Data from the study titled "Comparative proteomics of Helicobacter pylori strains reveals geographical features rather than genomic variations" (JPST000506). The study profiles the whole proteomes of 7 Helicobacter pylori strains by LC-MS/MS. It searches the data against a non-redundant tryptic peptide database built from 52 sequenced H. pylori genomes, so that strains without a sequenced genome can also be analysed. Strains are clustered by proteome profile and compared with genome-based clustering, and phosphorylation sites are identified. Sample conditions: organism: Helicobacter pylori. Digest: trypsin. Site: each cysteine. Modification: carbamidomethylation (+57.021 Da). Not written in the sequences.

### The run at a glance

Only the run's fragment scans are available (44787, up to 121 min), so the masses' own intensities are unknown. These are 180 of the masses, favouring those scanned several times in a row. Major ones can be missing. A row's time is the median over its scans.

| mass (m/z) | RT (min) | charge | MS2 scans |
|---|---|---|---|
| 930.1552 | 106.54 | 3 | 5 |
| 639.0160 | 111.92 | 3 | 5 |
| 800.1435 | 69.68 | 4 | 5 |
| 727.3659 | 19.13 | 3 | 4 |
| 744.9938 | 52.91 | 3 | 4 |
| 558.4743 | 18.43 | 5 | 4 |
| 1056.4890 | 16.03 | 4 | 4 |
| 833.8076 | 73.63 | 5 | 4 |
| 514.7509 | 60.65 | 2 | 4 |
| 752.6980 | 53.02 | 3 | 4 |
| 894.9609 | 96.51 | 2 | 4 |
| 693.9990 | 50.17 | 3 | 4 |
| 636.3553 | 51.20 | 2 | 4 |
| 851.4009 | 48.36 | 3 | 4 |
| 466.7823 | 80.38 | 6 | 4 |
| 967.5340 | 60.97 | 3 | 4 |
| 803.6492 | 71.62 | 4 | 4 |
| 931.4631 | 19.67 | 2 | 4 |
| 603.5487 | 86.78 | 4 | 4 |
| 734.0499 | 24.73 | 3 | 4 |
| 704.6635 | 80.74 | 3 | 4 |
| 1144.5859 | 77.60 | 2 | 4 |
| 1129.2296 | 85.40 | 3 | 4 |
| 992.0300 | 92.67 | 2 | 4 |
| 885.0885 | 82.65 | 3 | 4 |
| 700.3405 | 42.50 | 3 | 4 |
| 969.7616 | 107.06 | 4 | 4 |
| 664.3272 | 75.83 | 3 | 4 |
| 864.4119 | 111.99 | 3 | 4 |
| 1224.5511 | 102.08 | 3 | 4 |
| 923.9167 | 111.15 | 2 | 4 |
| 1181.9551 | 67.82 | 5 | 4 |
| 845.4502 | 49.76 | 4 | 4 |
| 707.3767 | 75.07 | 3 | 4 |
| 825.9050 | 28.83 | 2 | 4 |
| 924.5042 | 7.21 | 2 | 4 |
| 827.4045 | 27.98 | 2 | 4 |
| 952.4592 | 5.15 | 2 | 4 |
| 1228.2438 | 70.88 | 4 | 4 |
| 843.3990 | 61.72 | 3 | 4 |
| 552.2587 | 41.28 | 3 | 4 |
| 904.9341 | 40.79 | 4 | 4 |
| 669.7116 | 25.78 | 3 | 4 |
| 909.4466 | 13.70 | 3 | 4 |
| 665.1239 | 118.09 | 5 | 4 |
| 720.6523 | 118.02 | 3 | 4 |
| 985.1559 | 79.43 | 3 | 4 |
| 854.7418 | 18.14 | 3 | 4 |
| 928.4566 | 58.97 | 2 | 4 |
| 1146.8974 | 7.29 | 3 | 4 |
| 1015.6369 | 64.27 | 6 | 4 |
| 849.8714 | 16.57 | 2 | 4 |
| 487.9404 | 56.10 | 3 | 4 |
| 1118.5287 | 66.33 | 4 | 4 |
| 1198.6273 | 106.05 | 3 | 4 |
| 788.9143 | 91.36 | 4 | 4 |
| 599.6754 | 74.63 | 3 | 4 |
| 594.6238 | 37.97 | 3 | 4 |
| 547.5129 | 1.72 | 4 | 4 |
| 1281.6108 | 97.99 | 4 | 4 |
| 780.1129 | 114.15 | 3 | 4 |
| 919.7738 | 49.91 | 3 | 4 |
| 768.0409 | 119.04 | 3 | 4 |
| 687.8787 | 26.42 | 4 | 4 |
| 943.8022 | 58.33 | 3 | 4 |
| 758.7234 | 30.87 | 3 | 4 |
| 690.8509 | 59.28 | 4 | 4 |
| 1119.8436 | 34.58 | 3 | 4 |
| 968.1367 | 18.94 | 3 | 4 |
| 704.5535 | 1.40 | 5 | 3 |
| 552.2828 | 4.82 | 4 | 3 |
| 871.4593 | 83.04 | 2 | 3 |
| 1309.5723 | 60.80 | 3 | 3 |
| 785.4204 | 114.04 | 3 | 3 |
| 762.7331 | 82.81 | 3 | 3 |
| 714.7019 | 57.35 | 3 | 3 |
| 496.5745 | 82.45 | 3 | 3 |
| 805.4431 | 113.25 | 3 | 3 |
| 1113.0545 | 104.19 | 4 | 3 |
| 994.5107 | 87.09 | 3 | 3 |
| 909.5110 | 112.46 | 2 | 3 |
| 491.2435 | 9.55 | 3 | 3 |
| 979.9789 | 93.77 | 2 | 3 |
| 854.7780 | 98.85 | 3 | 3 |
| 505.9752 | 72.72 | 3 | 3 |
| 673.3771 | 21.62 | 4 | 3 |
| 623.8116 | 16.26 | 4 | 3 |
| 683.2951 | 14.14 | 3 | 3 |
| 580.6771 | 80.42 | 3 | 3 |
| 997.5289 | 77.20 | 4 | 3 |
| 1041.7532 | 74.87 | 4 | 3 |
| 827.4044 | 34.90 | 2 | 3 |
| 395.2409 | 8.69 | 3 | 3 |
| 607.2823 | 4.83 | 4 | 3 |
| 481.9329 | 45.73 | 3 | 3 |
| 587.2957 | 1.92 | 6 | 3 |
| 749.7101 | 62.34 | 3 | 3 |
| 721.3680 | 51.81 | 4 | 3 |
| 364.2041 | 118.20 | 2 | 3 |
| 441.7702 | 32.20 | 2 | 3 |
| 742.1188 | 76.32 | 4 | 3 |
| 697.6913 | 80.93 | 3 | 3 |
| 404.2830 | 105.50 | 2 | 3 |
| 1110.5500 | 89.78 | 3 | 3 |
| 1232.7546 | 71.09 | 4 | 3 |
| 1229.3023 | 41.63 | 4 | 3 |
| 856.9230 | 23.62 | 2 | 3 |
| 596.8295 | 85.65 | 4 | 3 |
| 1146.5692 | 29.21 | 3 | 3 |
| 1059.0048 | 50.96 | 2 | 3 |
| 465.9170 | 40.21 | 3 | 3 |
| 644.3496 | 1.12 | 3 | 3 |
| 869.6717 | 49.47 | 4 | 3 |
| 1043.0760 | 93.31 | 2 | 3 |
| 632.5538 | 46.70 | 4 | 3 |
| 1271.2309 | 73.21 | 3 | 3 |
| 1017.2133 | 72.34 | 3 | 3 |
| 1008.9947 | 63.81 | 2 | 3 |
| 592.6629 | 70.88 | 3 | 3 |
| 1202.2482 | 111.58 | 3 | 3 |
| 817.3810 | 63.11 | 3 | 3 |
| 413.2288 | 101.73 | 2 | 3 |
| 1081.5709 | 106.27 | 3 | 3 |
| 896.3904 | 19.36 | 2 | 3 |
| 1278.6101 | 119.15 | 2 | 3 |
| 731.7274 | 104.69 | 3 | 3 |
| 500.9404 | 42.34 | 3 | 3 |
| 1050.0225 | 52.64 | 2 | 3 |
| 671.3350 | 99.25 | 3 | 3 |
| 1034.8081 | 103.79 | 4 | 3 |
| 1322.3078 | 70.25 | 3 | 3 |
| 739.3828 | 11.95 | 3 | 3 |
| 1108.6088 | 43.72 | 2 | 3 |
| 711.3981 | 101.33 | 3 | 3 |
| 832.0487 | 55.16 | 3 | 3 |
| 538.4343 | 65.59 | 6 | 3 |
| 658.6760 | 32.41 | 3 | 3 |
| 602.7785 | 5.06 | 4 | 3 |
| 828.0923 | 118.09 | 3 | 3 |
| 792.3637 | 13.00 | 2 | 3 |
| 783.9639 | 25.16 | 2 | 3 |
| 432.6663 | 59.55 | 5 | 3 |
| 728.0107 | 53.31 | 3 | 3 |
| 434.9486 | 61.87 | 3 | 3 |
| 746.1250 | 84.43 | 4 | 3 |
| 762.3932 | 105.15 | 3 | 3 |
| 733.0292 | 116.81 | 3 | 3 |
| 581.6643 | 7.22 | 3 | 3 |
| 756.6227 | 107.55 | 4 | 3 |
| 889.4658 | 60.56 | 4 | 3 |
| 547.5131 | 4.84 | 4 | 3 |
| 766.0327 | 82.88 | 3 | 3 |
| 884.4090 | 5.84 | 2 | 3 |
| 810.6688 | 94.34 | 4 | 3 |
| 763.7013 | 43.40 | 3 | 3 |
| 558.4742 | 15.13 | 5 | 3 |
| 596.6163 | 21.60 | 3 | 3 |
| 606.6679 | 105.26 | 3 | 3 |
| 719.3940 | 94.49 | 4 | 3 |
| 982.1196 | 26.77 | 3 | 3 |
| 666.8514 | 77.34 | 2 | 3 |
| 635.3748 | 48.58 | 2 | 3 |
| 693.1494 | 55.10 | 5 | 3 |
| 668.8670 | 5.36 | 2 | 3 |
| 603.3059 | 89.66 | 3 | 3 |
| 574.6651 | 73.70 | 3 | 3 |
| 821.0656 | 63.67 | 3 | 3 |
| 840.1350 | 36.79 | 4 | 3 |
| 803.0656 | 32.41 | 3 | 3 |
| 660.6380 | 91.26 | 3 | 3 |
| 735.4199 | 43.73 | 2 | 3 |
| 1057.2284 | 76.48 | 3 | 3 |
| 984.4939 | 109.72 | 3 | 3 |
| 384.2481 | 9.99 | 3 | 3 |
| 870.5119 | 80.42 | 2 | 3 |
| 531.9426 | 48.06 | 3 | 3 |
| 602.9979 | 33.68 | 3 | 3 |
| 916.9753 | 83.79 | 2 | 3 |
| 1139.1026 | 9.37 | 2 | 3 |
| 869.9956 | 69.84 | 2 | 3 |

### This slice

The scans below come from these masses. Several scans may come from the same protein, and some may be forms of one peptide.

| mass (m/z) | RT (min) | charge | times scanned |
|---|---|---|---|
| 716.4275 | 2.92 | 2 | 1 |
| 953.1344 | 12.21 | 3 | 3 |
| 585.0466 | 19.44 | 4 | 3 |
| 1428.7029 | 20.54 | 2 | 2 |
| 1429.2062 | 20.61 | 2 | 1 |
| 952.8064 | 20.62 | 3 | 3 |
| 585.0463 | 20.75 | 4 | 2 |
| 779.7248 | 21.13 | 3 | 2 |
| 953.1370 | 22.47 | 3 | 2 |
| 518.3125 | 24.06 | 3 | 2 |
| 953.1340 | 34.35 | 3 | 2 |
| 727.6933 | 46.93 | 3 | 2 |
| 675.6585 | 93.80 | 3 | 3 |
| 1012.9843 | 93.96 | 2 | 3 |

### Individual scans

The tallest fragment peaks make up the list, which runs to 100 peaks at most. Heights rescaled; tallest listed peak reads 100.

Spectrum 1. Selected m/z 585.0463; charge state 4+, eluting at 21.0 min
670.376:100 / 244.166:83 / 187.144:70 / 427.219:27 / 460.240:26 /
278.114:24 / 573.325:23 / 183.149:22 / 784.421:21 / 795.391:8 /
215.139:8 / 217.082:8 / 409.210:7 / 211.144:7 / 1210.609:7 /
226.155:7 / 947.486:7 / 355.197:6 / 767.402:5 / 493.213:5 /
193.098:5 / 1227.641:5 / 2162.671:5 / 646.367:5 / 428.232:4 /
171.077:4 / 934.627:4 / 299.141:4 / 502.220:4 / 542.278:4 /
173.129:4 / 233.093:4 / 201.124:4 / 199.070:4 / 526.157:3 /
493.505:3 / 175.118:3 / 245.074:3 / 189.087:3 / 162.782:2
Match: RRDGGWIESIGYYNPLSEPK
Assignment confidence: high, 90%
What each peak is: int SI-CO (173.129); int PL-CO (183.149); int ES-CO (189.087); int ES-H2O (199.070); int SI (201.124); int PL (211.144); int ES (217.082); y2-H2O (226.155); y2 (244.166); int YN (278.114); y3-H2O (355.197); int PLSE (427.219); b3 (428.232); y4 (460.240); b5 (542.278); y5 (573.325); y6 (670.376); y7-NH3 (767.402); y7 (784.421); y8 (947.486); b11-NH3 (1210.609); b11 (1227.641)

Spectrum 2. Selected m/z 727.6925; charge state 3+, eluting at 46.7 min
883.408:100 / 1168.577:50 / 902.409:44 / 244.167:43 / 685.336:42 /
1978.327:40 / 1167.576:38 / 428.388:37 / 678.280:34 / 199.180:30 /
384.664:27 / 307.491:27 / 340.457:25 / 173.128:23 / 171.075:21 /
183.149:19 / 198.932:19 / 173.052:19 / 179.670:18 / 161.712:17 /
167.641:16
Match: RDGGWIESIGYYNPLSEPK
Assignment confidence: low, 60%
What each peak is: y2 (244.167); b6 (685.336); b8-H2O (883.408); y10 (1167.576); y10 13C (1168.577)

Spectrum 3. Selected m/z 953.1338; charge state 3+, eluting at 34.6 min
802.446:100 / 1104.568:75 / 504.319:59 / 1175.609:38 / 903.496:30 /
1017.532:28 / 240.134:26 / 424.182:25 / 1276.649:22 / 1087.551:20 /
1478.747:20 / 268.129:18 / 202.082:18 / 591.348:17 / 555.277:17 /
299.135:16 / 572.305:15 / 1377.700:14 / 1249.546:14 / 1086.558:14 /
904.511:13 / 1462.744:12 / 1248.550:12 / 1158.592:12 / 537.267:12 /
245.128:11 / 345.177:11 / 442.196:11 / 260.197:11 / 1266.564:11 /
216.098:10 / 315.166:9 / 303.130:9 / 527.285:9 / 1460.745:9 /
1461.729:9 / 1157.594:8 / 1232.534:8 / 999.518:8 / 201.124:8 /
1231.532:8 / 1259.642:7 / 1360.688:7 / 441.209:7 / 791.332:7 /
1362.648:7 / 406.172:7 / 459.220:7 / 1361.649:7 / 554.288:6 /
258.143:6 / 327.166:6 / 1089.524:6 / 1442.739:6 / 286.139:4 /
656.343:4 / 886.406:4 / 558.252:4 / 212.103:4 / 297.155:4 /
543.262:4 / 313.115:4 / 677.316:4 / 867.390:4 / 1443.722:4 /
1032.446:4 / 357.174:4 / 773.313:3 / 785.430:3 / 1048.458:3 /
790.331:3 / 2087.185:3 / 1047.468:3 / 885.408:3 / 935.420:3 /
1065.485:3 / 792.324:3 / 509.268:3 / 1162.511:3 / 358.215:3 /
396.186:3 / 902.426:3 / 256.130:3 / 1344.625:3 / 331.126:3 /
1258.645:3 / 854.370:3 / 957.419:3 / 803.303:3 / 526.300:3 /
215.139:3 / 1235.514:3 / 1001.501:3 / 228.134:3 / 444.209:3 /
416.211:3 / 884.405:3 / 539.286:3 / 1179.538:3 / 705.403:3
Match: GSLSNLNN[Deamidated]TYNSITTTASNTPNSPFLK
Assignment confidence: low, 55%
Close rivals: GSLSNLN[Deamidated]NTYNSITTTASNTPNSPFLK - low, 40%
The doubt is over which residue is modified.
What each peak is for the first candidate: int SL (201.124); int SN (202.082); int PN (212.103); int IT (215.139); int NT (216.098); int NL (228.134); b3-H2O (240.134); int PF (245.128); b3 (258.143); y2 (260.197); int LSN-H2O (297.155); int PNS (299.135); int SNT (303.130); int NN[Deamidated]T-H2O (313.115); int LSN (315.166); b4-H2O (327.166); int NN[Deamidated]T (331.126); b4 (345.177); int PFL (358.215); int PNSP (396.186); int NSIT (416.211); b5-H2O (441.209); b5-NH3 (442.196); int LNN[Deamidated]T (444.209); b5 (459.220); y4 (504.319); y9++ (509.268); b6-H2O (554.288); b6-NH3 (555.277); b6 (572.305); y5 (591.348); int PNSPFL (656.343); y6 (705.403); y7-NH3 (785.430); y7 (802.446); b9-H2O (884.405); b9-NH3 (885.408); b9 (902.426); y8 (903.496); y9-H2O (999.518); y9 (1017.532); b10-H2O (1047.468); b10-NH3 (1048.458); b10 (1065.485); y10-H2O (1086.558); y10-NH3 (1087.551); y10 (1104.568); y11-H2O (1157.594); y11-NH3 (1158.592); b11-NH3 (1162.511); y11 (1175.609); b11 (1179.538); b12-H2O (1248.550); b12-NH3 (1249.546); y12-H2O (1258.645); y12-NH3 (1259.642); b12 (1266.564); y12 (1276.649); y13-NH3 (1360.688); b13-H2O (1361.649); b13-H2O 13C (1362.648); y13 (1377.700); y14-H2O (1460.745); y14-NH3 (1461.729); y14-NH3 13C (1462.744); y14 (1478.747)

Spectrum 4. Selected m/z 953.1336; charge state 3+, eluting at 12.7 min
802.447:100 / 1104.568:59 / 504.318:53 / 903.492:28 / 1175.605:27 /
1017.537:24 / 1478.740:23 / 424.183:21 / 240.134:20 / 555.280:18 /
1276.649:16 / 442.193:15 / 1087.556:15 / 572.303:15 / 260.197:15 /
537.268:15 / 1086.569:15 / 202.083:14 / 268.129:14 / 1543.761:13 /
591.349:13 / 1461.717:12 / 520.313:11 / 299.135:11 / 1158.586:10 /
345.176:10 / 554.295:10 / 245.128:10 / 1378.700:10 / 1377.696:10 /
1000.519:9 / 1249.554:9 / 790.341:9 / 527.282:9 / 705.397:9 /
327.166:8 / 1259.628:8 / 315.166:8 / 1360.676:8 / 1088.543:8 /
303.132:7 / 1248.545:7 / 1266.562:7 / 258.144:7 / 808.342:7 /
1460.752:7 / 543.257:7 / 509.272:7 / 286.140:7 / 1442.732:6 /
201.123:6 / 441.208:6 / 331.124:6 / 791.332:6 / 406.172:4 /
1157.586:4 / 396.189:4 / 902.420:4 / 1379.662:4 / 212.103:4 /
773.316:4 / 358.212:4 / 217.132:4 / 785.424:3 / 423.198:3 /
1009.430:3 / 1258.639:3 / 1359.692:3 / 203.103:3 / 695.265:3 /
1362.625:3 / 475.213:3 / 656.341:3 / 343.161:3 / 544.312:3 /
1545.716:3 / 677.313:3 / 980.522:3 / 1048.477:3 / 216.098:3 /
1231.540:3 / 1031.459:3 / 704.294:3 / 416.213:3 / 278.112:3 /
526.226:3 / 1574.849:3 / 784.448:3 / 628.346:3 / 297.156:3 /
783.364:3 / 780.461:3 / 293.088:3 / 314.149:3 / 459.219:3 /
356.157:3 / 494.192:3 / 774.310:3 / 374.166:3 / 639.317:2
Match: GSLSNLNN[Deamidated]TYNSITTTASNTPNSPFLK
Assignment confidence: moderate, 65%
Close rivals: GSLSNLN[Deamidated]NTYNSITTTASNTPNSPFLK - very low, 30%
The doubt is over which residue is modified.
What each peak is for the first candidate: int SL (201.123); int SN (202.083); int TT (203.103); int PN (212.103); int NT (216.098); int PF-CO (217.132); b3-H2O (240.134); int PF (245.128); b3 (258.144); y2 (260.197); int YN (278.112); int LSN-H2O (297.156); int PNS (299.135); int SNT (303.132); int LSN (315.166); b4-H2O (327.166); int NN[Deamidated]T (331.124); int LNN[Deamidated] (343.161); b4 (345.176); int PFL (358.212); int TASN (374.166); int PNSP (396.189); int NSIT (416.213); b5-H2O (441.208); b5-NH3 (442.193); b5 (459.219); int NN[Deamidated]TY (494.192); y4 (504.318); y9++ (509.272); int PNSPF (543.257); a6 (544.312); b6-H2O (554.295); b6-NH3 (555.280); b6 (572.303); y5 (591.349); int PNSPFL (656.341); y6 (705.397); b8-H2O (783.364); y7-NH3 (785.424); y7 (802.447); b9 (902.420); y8 (903.492); y9 (1017.537); y10 (1104.568); y11-H2O (1157.586); y11-NH3 (1158.586); y11 (1175.605); b12-H2O (1248.545); b12-H2O 13C (1249.554); y12-H2O (1258.639); y12-NH3 (1259.628); b12 (1266.562); y12 (1276.649); y13-H2O (1359.692); y13-NH3 (1360.676); b13-NH3 (1362.625); y13 (1377.696); y13 13C (1378.700); y14-NH3 (1461.717); y14 (1478.740)

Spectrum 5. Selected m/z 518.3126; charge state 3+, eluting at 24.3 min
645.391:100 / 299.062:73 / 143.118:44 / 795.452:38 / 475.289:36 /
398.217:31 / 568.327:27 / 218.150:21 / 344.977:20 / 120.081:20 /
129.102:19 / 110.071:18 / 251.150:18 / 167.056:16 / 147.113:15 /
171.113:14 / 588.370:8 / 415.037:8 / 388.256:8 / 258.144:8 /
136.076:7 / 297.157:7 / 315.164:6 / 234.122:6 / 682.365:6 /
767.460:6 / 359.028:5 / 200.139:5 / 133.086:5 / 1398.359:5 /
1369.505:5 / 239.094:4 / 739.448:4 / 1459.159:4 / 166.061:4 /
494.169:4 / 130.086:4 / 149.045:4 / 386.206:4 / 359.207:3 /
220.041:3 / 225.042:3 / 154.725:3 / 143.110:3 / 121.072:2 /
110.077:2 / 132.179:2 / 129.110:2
Match: IHFIGIGGIGISGLAK
Assignment confidence: very high, 99%
What each peak is: H immonium (110.071); F immonium (120.081); y1-H2O (129.102); y1-NH3 (130.086); int IG-CO (143.118); y1 (147.113); int IG (171.113); y2-H2O (200.139); y2 (218.150); b2 (251.150); int GIS (258.144); int GISG (315.164); y4 (388.256); b3 (398.217); y5 (475.289); b5 (568.327); y6 (588.370); y7 (645.391); a8 (767.460); b8 (795.452)

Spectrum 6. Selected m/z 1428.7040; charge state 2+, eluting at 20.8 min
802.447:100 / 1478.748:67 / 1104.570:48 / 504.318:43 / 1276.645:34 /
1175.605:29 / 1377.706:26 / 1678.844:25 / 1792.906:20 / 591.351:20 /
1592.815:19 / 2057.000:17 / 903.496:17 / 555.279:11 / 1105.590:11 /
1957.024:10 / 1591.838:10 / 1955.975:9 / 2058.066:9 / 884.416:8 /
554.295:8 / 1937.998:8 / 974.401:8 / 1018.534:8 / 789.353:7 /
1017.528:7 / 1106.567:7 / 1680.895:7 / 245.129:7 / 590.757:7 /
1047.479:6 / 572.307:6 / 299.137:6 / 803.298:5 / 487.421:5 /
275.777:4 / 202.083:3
Match: GSLSNLNNTYNSITTTASNTPNSPFLK
Assignment confidence: very high, 99%
What each peak is: int SN (202.083); int PF (245.129); int PNS (299.137); y4 (504.318); b6-H2O (554.295); b6-NH3 (555.279); b6 (572.307); y5 (591.351); y7 (802.447); b9-NH3 (884.416); y8 (903.496); y9 (1017.528); y9 13C (1018.534); b10-NH3 (1047.479); y10 (1104.570); y11 (1175.605); y12 (1276.645); y13 (1377.706); y14 (1478.748); y15 (1591.838); y16 (1678.844); y17 (1792.906); y18 (1955.975); y19 (2057.000)

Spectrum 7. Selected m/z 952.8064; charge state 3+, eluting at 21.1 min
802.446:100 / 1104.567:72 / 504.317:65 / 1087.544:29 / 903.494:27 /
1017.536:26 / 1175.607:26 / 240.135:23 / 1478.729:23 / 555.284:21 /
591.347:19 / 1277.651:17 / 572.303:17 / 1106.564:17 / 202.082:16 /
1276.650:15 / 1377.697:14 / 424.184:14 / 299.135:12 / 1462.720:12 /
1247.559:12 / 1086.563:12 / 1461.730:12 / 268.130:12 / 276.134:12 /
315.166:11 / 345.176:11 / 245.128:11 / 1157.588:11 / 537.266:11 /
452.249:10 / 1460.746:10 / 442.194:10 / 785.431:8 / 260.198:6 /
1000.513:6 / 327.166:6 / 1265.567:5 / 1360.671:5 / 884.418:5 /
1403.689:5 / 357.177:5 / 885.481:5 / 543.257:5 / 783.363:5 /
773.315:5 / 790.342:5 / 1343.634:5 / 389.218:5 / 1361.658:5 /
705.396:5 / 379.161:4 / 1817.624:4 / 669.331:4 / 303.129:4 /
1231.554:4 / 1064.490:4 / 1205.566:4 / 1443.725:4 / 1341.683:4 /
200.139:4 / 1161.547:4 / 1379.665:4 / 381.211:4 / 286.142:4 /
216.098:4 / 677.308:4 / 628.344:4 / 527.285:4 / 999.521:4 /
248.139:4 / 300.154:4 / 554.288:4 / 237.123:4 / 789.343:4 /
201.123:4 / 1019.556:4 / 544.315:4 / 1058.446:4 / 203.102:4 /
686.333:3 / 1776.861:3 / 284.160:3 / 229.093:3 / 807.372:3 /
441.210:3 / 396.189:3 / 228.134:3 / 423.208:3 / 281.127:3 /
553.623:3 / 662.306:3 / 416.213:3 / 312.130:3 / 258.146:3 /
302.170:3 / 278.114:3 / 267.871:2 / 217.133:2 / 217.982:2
Same neutral mass as scan 6, at another charge and at about the same time. The peaks in common include that scan's y7, y8, y9, y10, y11, y12, y13 and y14.
Match: GSLSNLNNTYNSITTTASNTPNSPFLK
Assignment confidence: very high, 99%
What each peak is: int NL-CO (200.139); int SL (201.123); int SN (202.082); int TT (203.102); int NT (216.098); int PF-CO (217.133); int NL (228.134); int NN (229.093); b3-H2O (240.135); int PF (245.128); b3 (258.146); y2 (260.198); int YN (278.114); int SIT-H2O (284.160); int PNS (299.135); int SIT (302.170); int SNT (303.129); int LSN (315.166); b4-H2O (327.166); b4 (345.176); int NTY (379.161); int PNSP (396.189); int NSIT (416.213); b5-H2O (441.210); b5-NH3 (442.194); y8++ (452.249); y4 (504.317); int PNSPF (543.257); b6-H2O (554.288); b6-NH3 (555.284); b6 (572.303); y5 (591.347); y6 (705.396); b8-NH3 (783.363); y7 (802.446); b9-NH3 (884.418); y8-H2O (885.481); y8 (903.494); y9-H2O (999.521); y9-NH3 (1000.513); y9 (1017.536); b10 (1064.490); y10-H2O (1086.563); y10-NH3 (1087.544); y10 (1104.567); y11-H2O (1157.588); y11 (1175.607); b12-H2O (1247.559); b12 (1265.567); y12 (1276.650); y12 13C (1277.651); y13 (1377.697); y14-H2O (1460.746); y14-NH3 (1461.730); y14 (1478.729)

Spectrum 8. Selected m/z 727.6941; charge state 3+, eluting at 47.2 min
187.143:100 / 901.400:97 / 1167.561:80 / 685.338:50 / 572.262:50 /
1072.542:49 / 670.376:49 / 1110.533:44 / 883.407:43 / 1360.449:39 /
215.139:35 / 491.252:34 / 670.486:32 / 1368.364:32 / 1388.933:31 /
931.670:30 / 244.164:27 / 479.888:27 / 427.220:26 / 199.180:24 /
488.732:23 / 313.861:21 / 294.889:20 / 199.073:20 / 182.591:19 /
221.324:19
Match: RDGGWIESIGYYNPLSEPK
Assignment confidence: high, 90%
What each peak is: y2 (244.164); b5 (572.262); y6 (670.376); b6 (685.338); b8-H2O (883.407); b8 (901.400); y9 (1110.533); y10 (1167.561)

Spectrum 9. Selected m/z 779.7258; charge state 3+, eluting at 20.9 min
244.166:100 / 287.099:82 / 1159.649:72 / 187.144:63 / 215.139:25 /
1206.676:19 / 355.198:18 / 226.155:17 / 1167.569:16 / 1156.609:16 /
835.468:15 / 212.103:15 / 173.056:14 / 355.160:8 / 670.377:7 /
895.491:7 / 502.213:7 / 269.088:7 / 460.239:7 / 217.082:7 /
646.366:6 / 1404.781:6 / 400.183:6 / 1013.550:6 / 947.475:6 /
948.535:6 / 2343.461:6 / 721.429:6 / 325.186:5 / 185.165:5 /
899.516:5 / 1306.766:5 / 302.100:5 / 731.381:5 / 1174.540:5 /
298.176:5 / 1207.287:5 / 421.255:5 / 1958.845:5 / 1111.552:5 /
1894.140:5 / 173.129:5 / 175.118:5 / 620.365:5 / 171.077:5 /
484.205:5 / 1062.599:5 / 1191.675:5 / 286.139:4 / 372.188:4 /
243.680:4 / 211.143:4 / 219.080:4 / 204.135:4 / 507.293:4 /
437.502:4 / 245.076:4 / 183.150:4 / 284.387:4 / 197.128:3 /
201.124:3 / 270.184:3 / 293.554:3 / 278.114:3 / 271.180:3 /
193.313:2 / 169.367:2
The same neutral mass as scan 1, at another charge and at about the same time. Recurring here: scan 1's y2, y4, y6 and y8.
Match: RRDGGWIESIGYYNPLSEPK
Assignment confidence: high, 90%
What each peak is: y2-H2O (226.155); y2 (244.166); int PLS (298.176); int NPL (325.186); y3-H2O (355.198); y4 (460.239); y6 (670.377); y8 (947.475); y10 (1167.569)

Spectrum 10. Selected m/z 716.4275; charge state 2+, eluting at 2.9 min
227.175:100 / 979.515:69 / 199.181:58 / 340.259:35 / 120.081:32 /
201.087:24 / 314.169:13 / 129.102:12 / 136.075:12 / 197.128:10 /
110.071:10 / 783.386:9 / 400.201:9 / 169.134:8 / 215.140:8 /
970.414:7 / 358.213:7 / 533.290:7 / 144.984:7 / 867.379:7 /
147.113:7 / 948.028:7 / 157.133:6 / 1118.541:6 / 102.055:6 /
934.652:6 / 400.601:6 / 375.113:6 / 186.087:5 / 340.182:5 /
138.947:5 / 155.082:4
Match: LIILPVYSASEVK
Assignment confidence: very high, 99%
What each peak is: E immonium (102.055); y1-H2O (129.102); Y immonium (136.075); y1 (147.113); int PV-CO (169.134); int PV (197.128); a2 (199.181); b2 (227.175); b3 (340.259); y5 (533.290); y7 (783.386); y9 (979.515)

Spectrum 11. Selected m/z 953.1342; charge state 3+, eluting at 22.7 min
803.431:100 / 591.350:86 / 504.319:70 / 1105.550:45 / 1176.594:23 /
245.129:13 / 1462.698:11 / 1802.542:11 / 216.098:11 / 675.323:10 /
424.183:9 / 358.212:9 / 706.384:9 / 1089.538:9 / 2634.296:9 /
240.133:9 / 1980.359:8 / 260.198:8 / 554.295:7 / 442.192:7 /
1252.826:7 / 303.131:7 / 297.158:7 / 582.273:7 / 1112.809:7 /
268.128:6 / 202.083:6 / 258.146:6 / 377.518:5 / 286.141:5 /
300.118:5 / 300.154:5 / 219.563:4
Relative to scan 7, this peptide measures about 0.98 Da heavier. The peaks in common include scan 7's b3, y2, y4 and y5. Moved by the same mass: that scan's y6 to 706.384, y7 to 803.431, y10 to 1105.550, y11 to 1176.594.
Match: GSLSNLNNTYNSITTTASNTPN[Deamidated]SPFLK
Assignment confidence: high, 90%
What each peak is: int SN (202.083); int NT (216.098); b3-H2O (240.133); int PF (245.129); b3 (258.146); y2 (260.198); int PN[Deamidated]S (300.118); int SNT (303.131); int PFL (358.212); b5-NH3 (442.192); y4 (504.319); b6-H2O (554.295); y5 (591.350); y6 (706.384); y7 (803.431); y10 (1105.550); y11 (1176.594); b14-NH3 (1462.698)

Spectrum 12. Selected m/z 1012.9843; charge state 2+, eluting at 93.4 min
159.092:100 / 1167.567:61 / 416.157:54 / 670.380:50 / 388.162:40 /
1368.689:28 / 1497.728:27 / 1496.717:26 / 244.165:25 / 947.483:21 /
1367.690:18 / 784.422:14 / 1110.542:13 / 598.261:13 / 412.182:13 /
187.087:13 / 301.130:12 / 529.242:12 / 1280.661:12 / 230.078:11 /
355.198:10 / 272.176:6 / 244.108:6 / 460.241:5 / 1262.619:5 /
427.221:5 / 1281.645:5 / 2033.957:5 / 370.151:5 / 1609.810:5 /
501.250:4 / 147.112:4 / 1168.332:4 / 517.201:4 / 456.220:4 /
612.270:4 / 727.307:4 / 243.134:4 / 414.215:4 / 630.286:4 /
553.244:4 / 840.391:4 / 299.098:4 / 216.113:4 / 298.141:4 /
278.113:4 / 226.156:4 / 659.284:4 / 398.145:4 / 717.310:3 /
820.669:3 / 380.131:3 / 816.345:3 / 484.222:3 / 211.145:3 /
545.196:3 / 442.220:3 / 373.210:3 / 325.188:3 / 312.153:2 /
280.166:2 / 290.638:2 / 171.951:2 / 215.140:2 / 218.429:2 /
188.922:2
Compared with scan 8, this peptide measures about 156.11 Da lighter. Shared peaks include scan 8's y2, y6, y9 and y10. Shifted by that mass: that scan's b5 to 416.157 (b4 here), b6 to 529.242 (b5 here).
Match: DGGWIESIGYYNPLSEPK
Assignment confidence: very high, 99%
What each peak is: y1 (147.112); W immonium (159.092); int PL (211.145); int IE-CO (215.140); int GW-CO (216.113); y2-H2O (226.156); b3 (230.078); int IE (243.134); int GW (244.108); y2 (244.165); int YN (278.113); int GGW (301.130); int NPL (325.188); y3-H2O (355.198); y3 (373.210); a4 (388.162); b4-H2O (398.145); int GGWI (414.215); b4 (416.157); int PLSE (427.221); y4 (460.241); b5 (529.242); y6 (670.380); b7-H2O (727.307); y7 (784.422); b8-H2O (840.391); y8 (947.483); y9 (1110.542); y10 (1167.567); y11 (1280.661); y12 (1367.690); y12 13C (1368.689); y13 (1496.717); y13 13C (1497.728); y14 (1609.810)

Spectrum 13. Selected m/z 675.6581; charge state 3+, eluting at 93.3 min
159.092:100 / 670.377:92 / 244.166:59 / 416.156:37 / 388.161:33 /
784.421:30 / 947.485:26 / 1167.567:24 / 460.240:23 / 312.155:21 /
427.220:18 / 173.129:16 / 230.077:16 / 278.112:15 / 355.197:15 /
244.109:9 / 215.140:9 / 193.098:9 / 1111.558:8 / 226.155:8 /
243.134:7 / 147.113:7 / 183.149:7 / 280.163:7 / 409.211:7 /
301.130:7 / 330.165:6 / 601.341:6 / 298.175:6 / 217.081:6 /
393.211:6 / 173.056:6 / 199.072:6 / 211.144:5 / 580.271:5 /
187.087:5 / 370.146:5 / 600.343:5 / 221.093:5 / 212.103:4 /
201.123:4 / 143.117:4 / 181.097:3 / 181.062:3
Same neutral mass as scan 12, at another charge and at about the same time. Shared peaks include that scan's b4, y1, y2, y4, y6, y7, y8 and y10.
Match: DGGWIESIGYYNPLSEPK
Assignment confidence: very high, 99%
What each peak is: y1 (147.113); W immonium (159.092); b2 (173.056); int SI-CO (173.129); int PL-CO (183.149); int GY-CO (193.098); int ES-H2O (199.072); int SI (201.123); int PL (211.144); int NP (212.103); int IE-CO (215.140); int ES (217.081); int GY (221.093); y2-H2O (226.155); b3 (230.077); int IE (243.134); int GW (244.109); y2 (244.166); int YN (278.112); int PLS-H2O (280.163); int PLS (298.175); int GGW (301.130); int IES-H2O (312.155); int IES (330.165); y3-H2O (355.197); a4 (388.161); b4 (416.156); int PLSE (427.220); y4 (460.240); y6 (670.377); y7 (784.421); y8 (947.485); y10 (1167.567)

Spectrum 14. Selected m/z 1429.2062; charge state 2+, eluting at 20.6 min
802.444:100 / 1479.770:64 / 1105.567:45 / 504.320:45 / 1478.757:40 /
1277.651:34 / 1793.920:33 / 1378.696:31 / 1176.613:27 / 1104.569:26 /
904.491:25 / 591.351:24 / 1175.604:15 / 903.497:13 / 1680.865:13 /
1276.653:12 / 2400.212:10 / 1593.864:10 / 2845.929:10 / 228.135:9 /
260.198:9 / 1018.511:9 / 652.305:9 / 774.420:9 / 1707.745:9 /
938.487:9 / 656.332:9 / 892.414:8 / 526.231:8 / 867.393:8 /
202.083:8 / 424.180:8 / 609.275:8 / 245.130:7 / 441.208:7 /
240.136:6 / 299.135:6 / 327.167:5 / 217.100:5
Match: GSLSNLNNTYNSITTTASNTPNSPFLK with an M+1 precursor
Assignment confidence: high, 85%
What each peak is: int SN (202.083); int NL (228.135); b3-H2O (240.136); int PF (245.130); y2 (260.198); int PNS (299.135); b4-H2O (327.167); b5-H2O (441.208); y4 (504.320); y5 (591.351); y7 (802.444); y8 (903.497); y10 (1104.569); y10 13C (1105.567); y11 (1175.604); y11 13C (1176.613); y12 (1276.653); y12 13C (1277.651); y14 (1478.757); y14 13C (1479.770)

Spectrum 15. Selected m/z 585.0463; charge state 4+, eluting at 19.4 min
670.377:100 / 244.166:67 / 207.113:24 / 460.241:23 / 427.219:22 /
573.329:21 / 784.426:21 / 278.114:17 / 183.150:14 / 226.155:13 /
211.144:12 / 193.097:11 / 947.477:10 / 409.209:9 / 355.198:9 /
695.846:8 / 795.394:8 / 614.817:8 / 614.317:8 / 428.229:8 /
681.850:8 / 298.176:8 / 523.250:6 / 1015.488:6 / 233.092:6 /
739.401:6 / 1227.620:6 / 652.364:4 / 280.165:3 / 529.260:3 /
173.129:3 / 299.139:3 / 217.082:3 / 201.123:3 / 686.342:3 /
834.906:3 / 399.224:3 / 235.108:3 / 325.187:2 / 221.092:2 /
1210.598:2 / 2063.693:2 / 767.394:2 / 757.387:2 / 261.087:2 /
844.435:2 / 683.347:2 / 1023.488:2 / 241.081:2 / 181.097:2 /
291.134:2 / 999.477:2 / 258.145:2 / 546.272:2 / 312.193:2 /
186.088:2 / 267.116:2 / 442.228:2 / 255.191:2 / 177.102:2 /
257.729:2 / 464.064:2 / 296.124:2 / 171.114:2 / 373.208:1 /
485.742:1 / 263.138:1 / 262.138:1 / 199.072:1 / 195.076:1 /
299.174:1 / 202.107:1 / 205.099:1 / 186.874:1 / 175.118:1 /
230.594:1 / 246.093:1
Same precursor as scan 1, but 2 min earlier. The peaks in common include that scan's b3, b11, y2, y4, y5, y6, y7 and y8.
Match: RRDGGWIESIGYYNPLSEPK
Assignment confidence: very high, 99%
What each peak is: int IG (171.114); int SI-CO (173.129); int PL-CO (183.150); int GY-CO (193.097); int ES-H2O (199.072); int SI (201.123); int PL (211.144); int ES (217.082); int GY (221.092); y2-H2O (226.155); y2 (244.166); int SIG (258.145); int YN (278.114); int PLS-H2O (280.165); int PLS (298.176); int NPL (325.187); y3-H2O (355.198); y3 (373.208); int PLSE (427.219); b3 (428.229); y4-H2O (442.228); y4 (460.241); b8++ (485.742); b9++ (529.260); y5 (573.329); b11++ (614.317); b11++ 13C (614.817); y6-H2O (652.364); y6 (670.377); b12++ (695.846); y7-NH3 (767.394); y7 (784.426); y8 (947.477); b11-NH3 (1210.598); b11 (1227.620)

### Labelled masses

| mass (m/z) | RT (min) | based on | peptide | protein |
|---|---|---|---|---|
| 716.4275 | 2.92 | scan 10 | LIILPVYSASEVK | murC |
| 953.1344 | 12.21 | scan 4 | GSLSNLNN[Deamidated]TYNSITTTASNTPNSPFLK (site uncertain) | Putative Outer membrane protein (A0A6F8EKS1) |
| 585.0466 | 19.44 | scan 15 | RRDGGWIESIGYYNPLSEPK | rpsP |
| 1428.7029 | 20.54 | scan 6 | GSLSNLNNTYNSITTTASNTPNSPFLK | Putative Outer membrane protein (A0A6F8EKS1) |
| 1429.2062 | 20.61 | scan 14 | GSLSNLNNTYNSITTTASNTPNSPFLK with an M+1 precursor | Putative Outer membrane protein (A0A6F8EKS1) |
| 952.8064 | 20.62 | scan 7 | GSLSNLNNTYNSITTTASNTPNSPFLK | Putative Outer membrane protein (A0A6F8EKS1) |
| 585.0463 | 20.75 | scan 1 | RRDGGWIESIGYYNPLSEPK | rpsP |
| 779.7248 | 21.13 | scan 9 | RRDGGWIESIGYYNPLSEPK | rpsP |
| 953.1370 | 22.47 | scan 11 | GSLSNLNNTYNSITTTASNTPN[Deamidated]SPFLK | Putative Outer membrane protein (A0A6F8EKS1) |
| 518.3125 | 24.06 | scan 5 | IHFIGIGGIGISGLAK | murC |
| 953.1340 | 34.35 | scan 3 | GSLSNLNN[Deamidated]TYNSITTTASNTPNSPFLK (site uncertain) | Putative Outer membrane protein (A0A6F8EKS1) |
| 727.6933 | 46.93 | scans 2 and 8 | RDGGWIESIGYYNPLSEPK | rpsP |
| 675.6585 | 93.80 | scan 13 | DGGWIESIGYYNPLSEPK | rpsP |
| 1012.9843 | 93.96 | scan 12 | DGGWIESIGYYNPLSEPK | rpsP |

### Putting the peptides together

- Scans 1, 8, 9, 12, 13 and 15: 3 peptides of Small ribosomal subunit protein bS16 (rpsP, P56023). These scans cover residues 27-46 of its 76 residues. Scan 2 may belong here too.
- Scans 5 and 10: 2 peptides of UDP-N-acetylmuramate--L-alanine ligase (murC, O25340). These scans cover residues 17-32 and 377-389 of its 449 residues.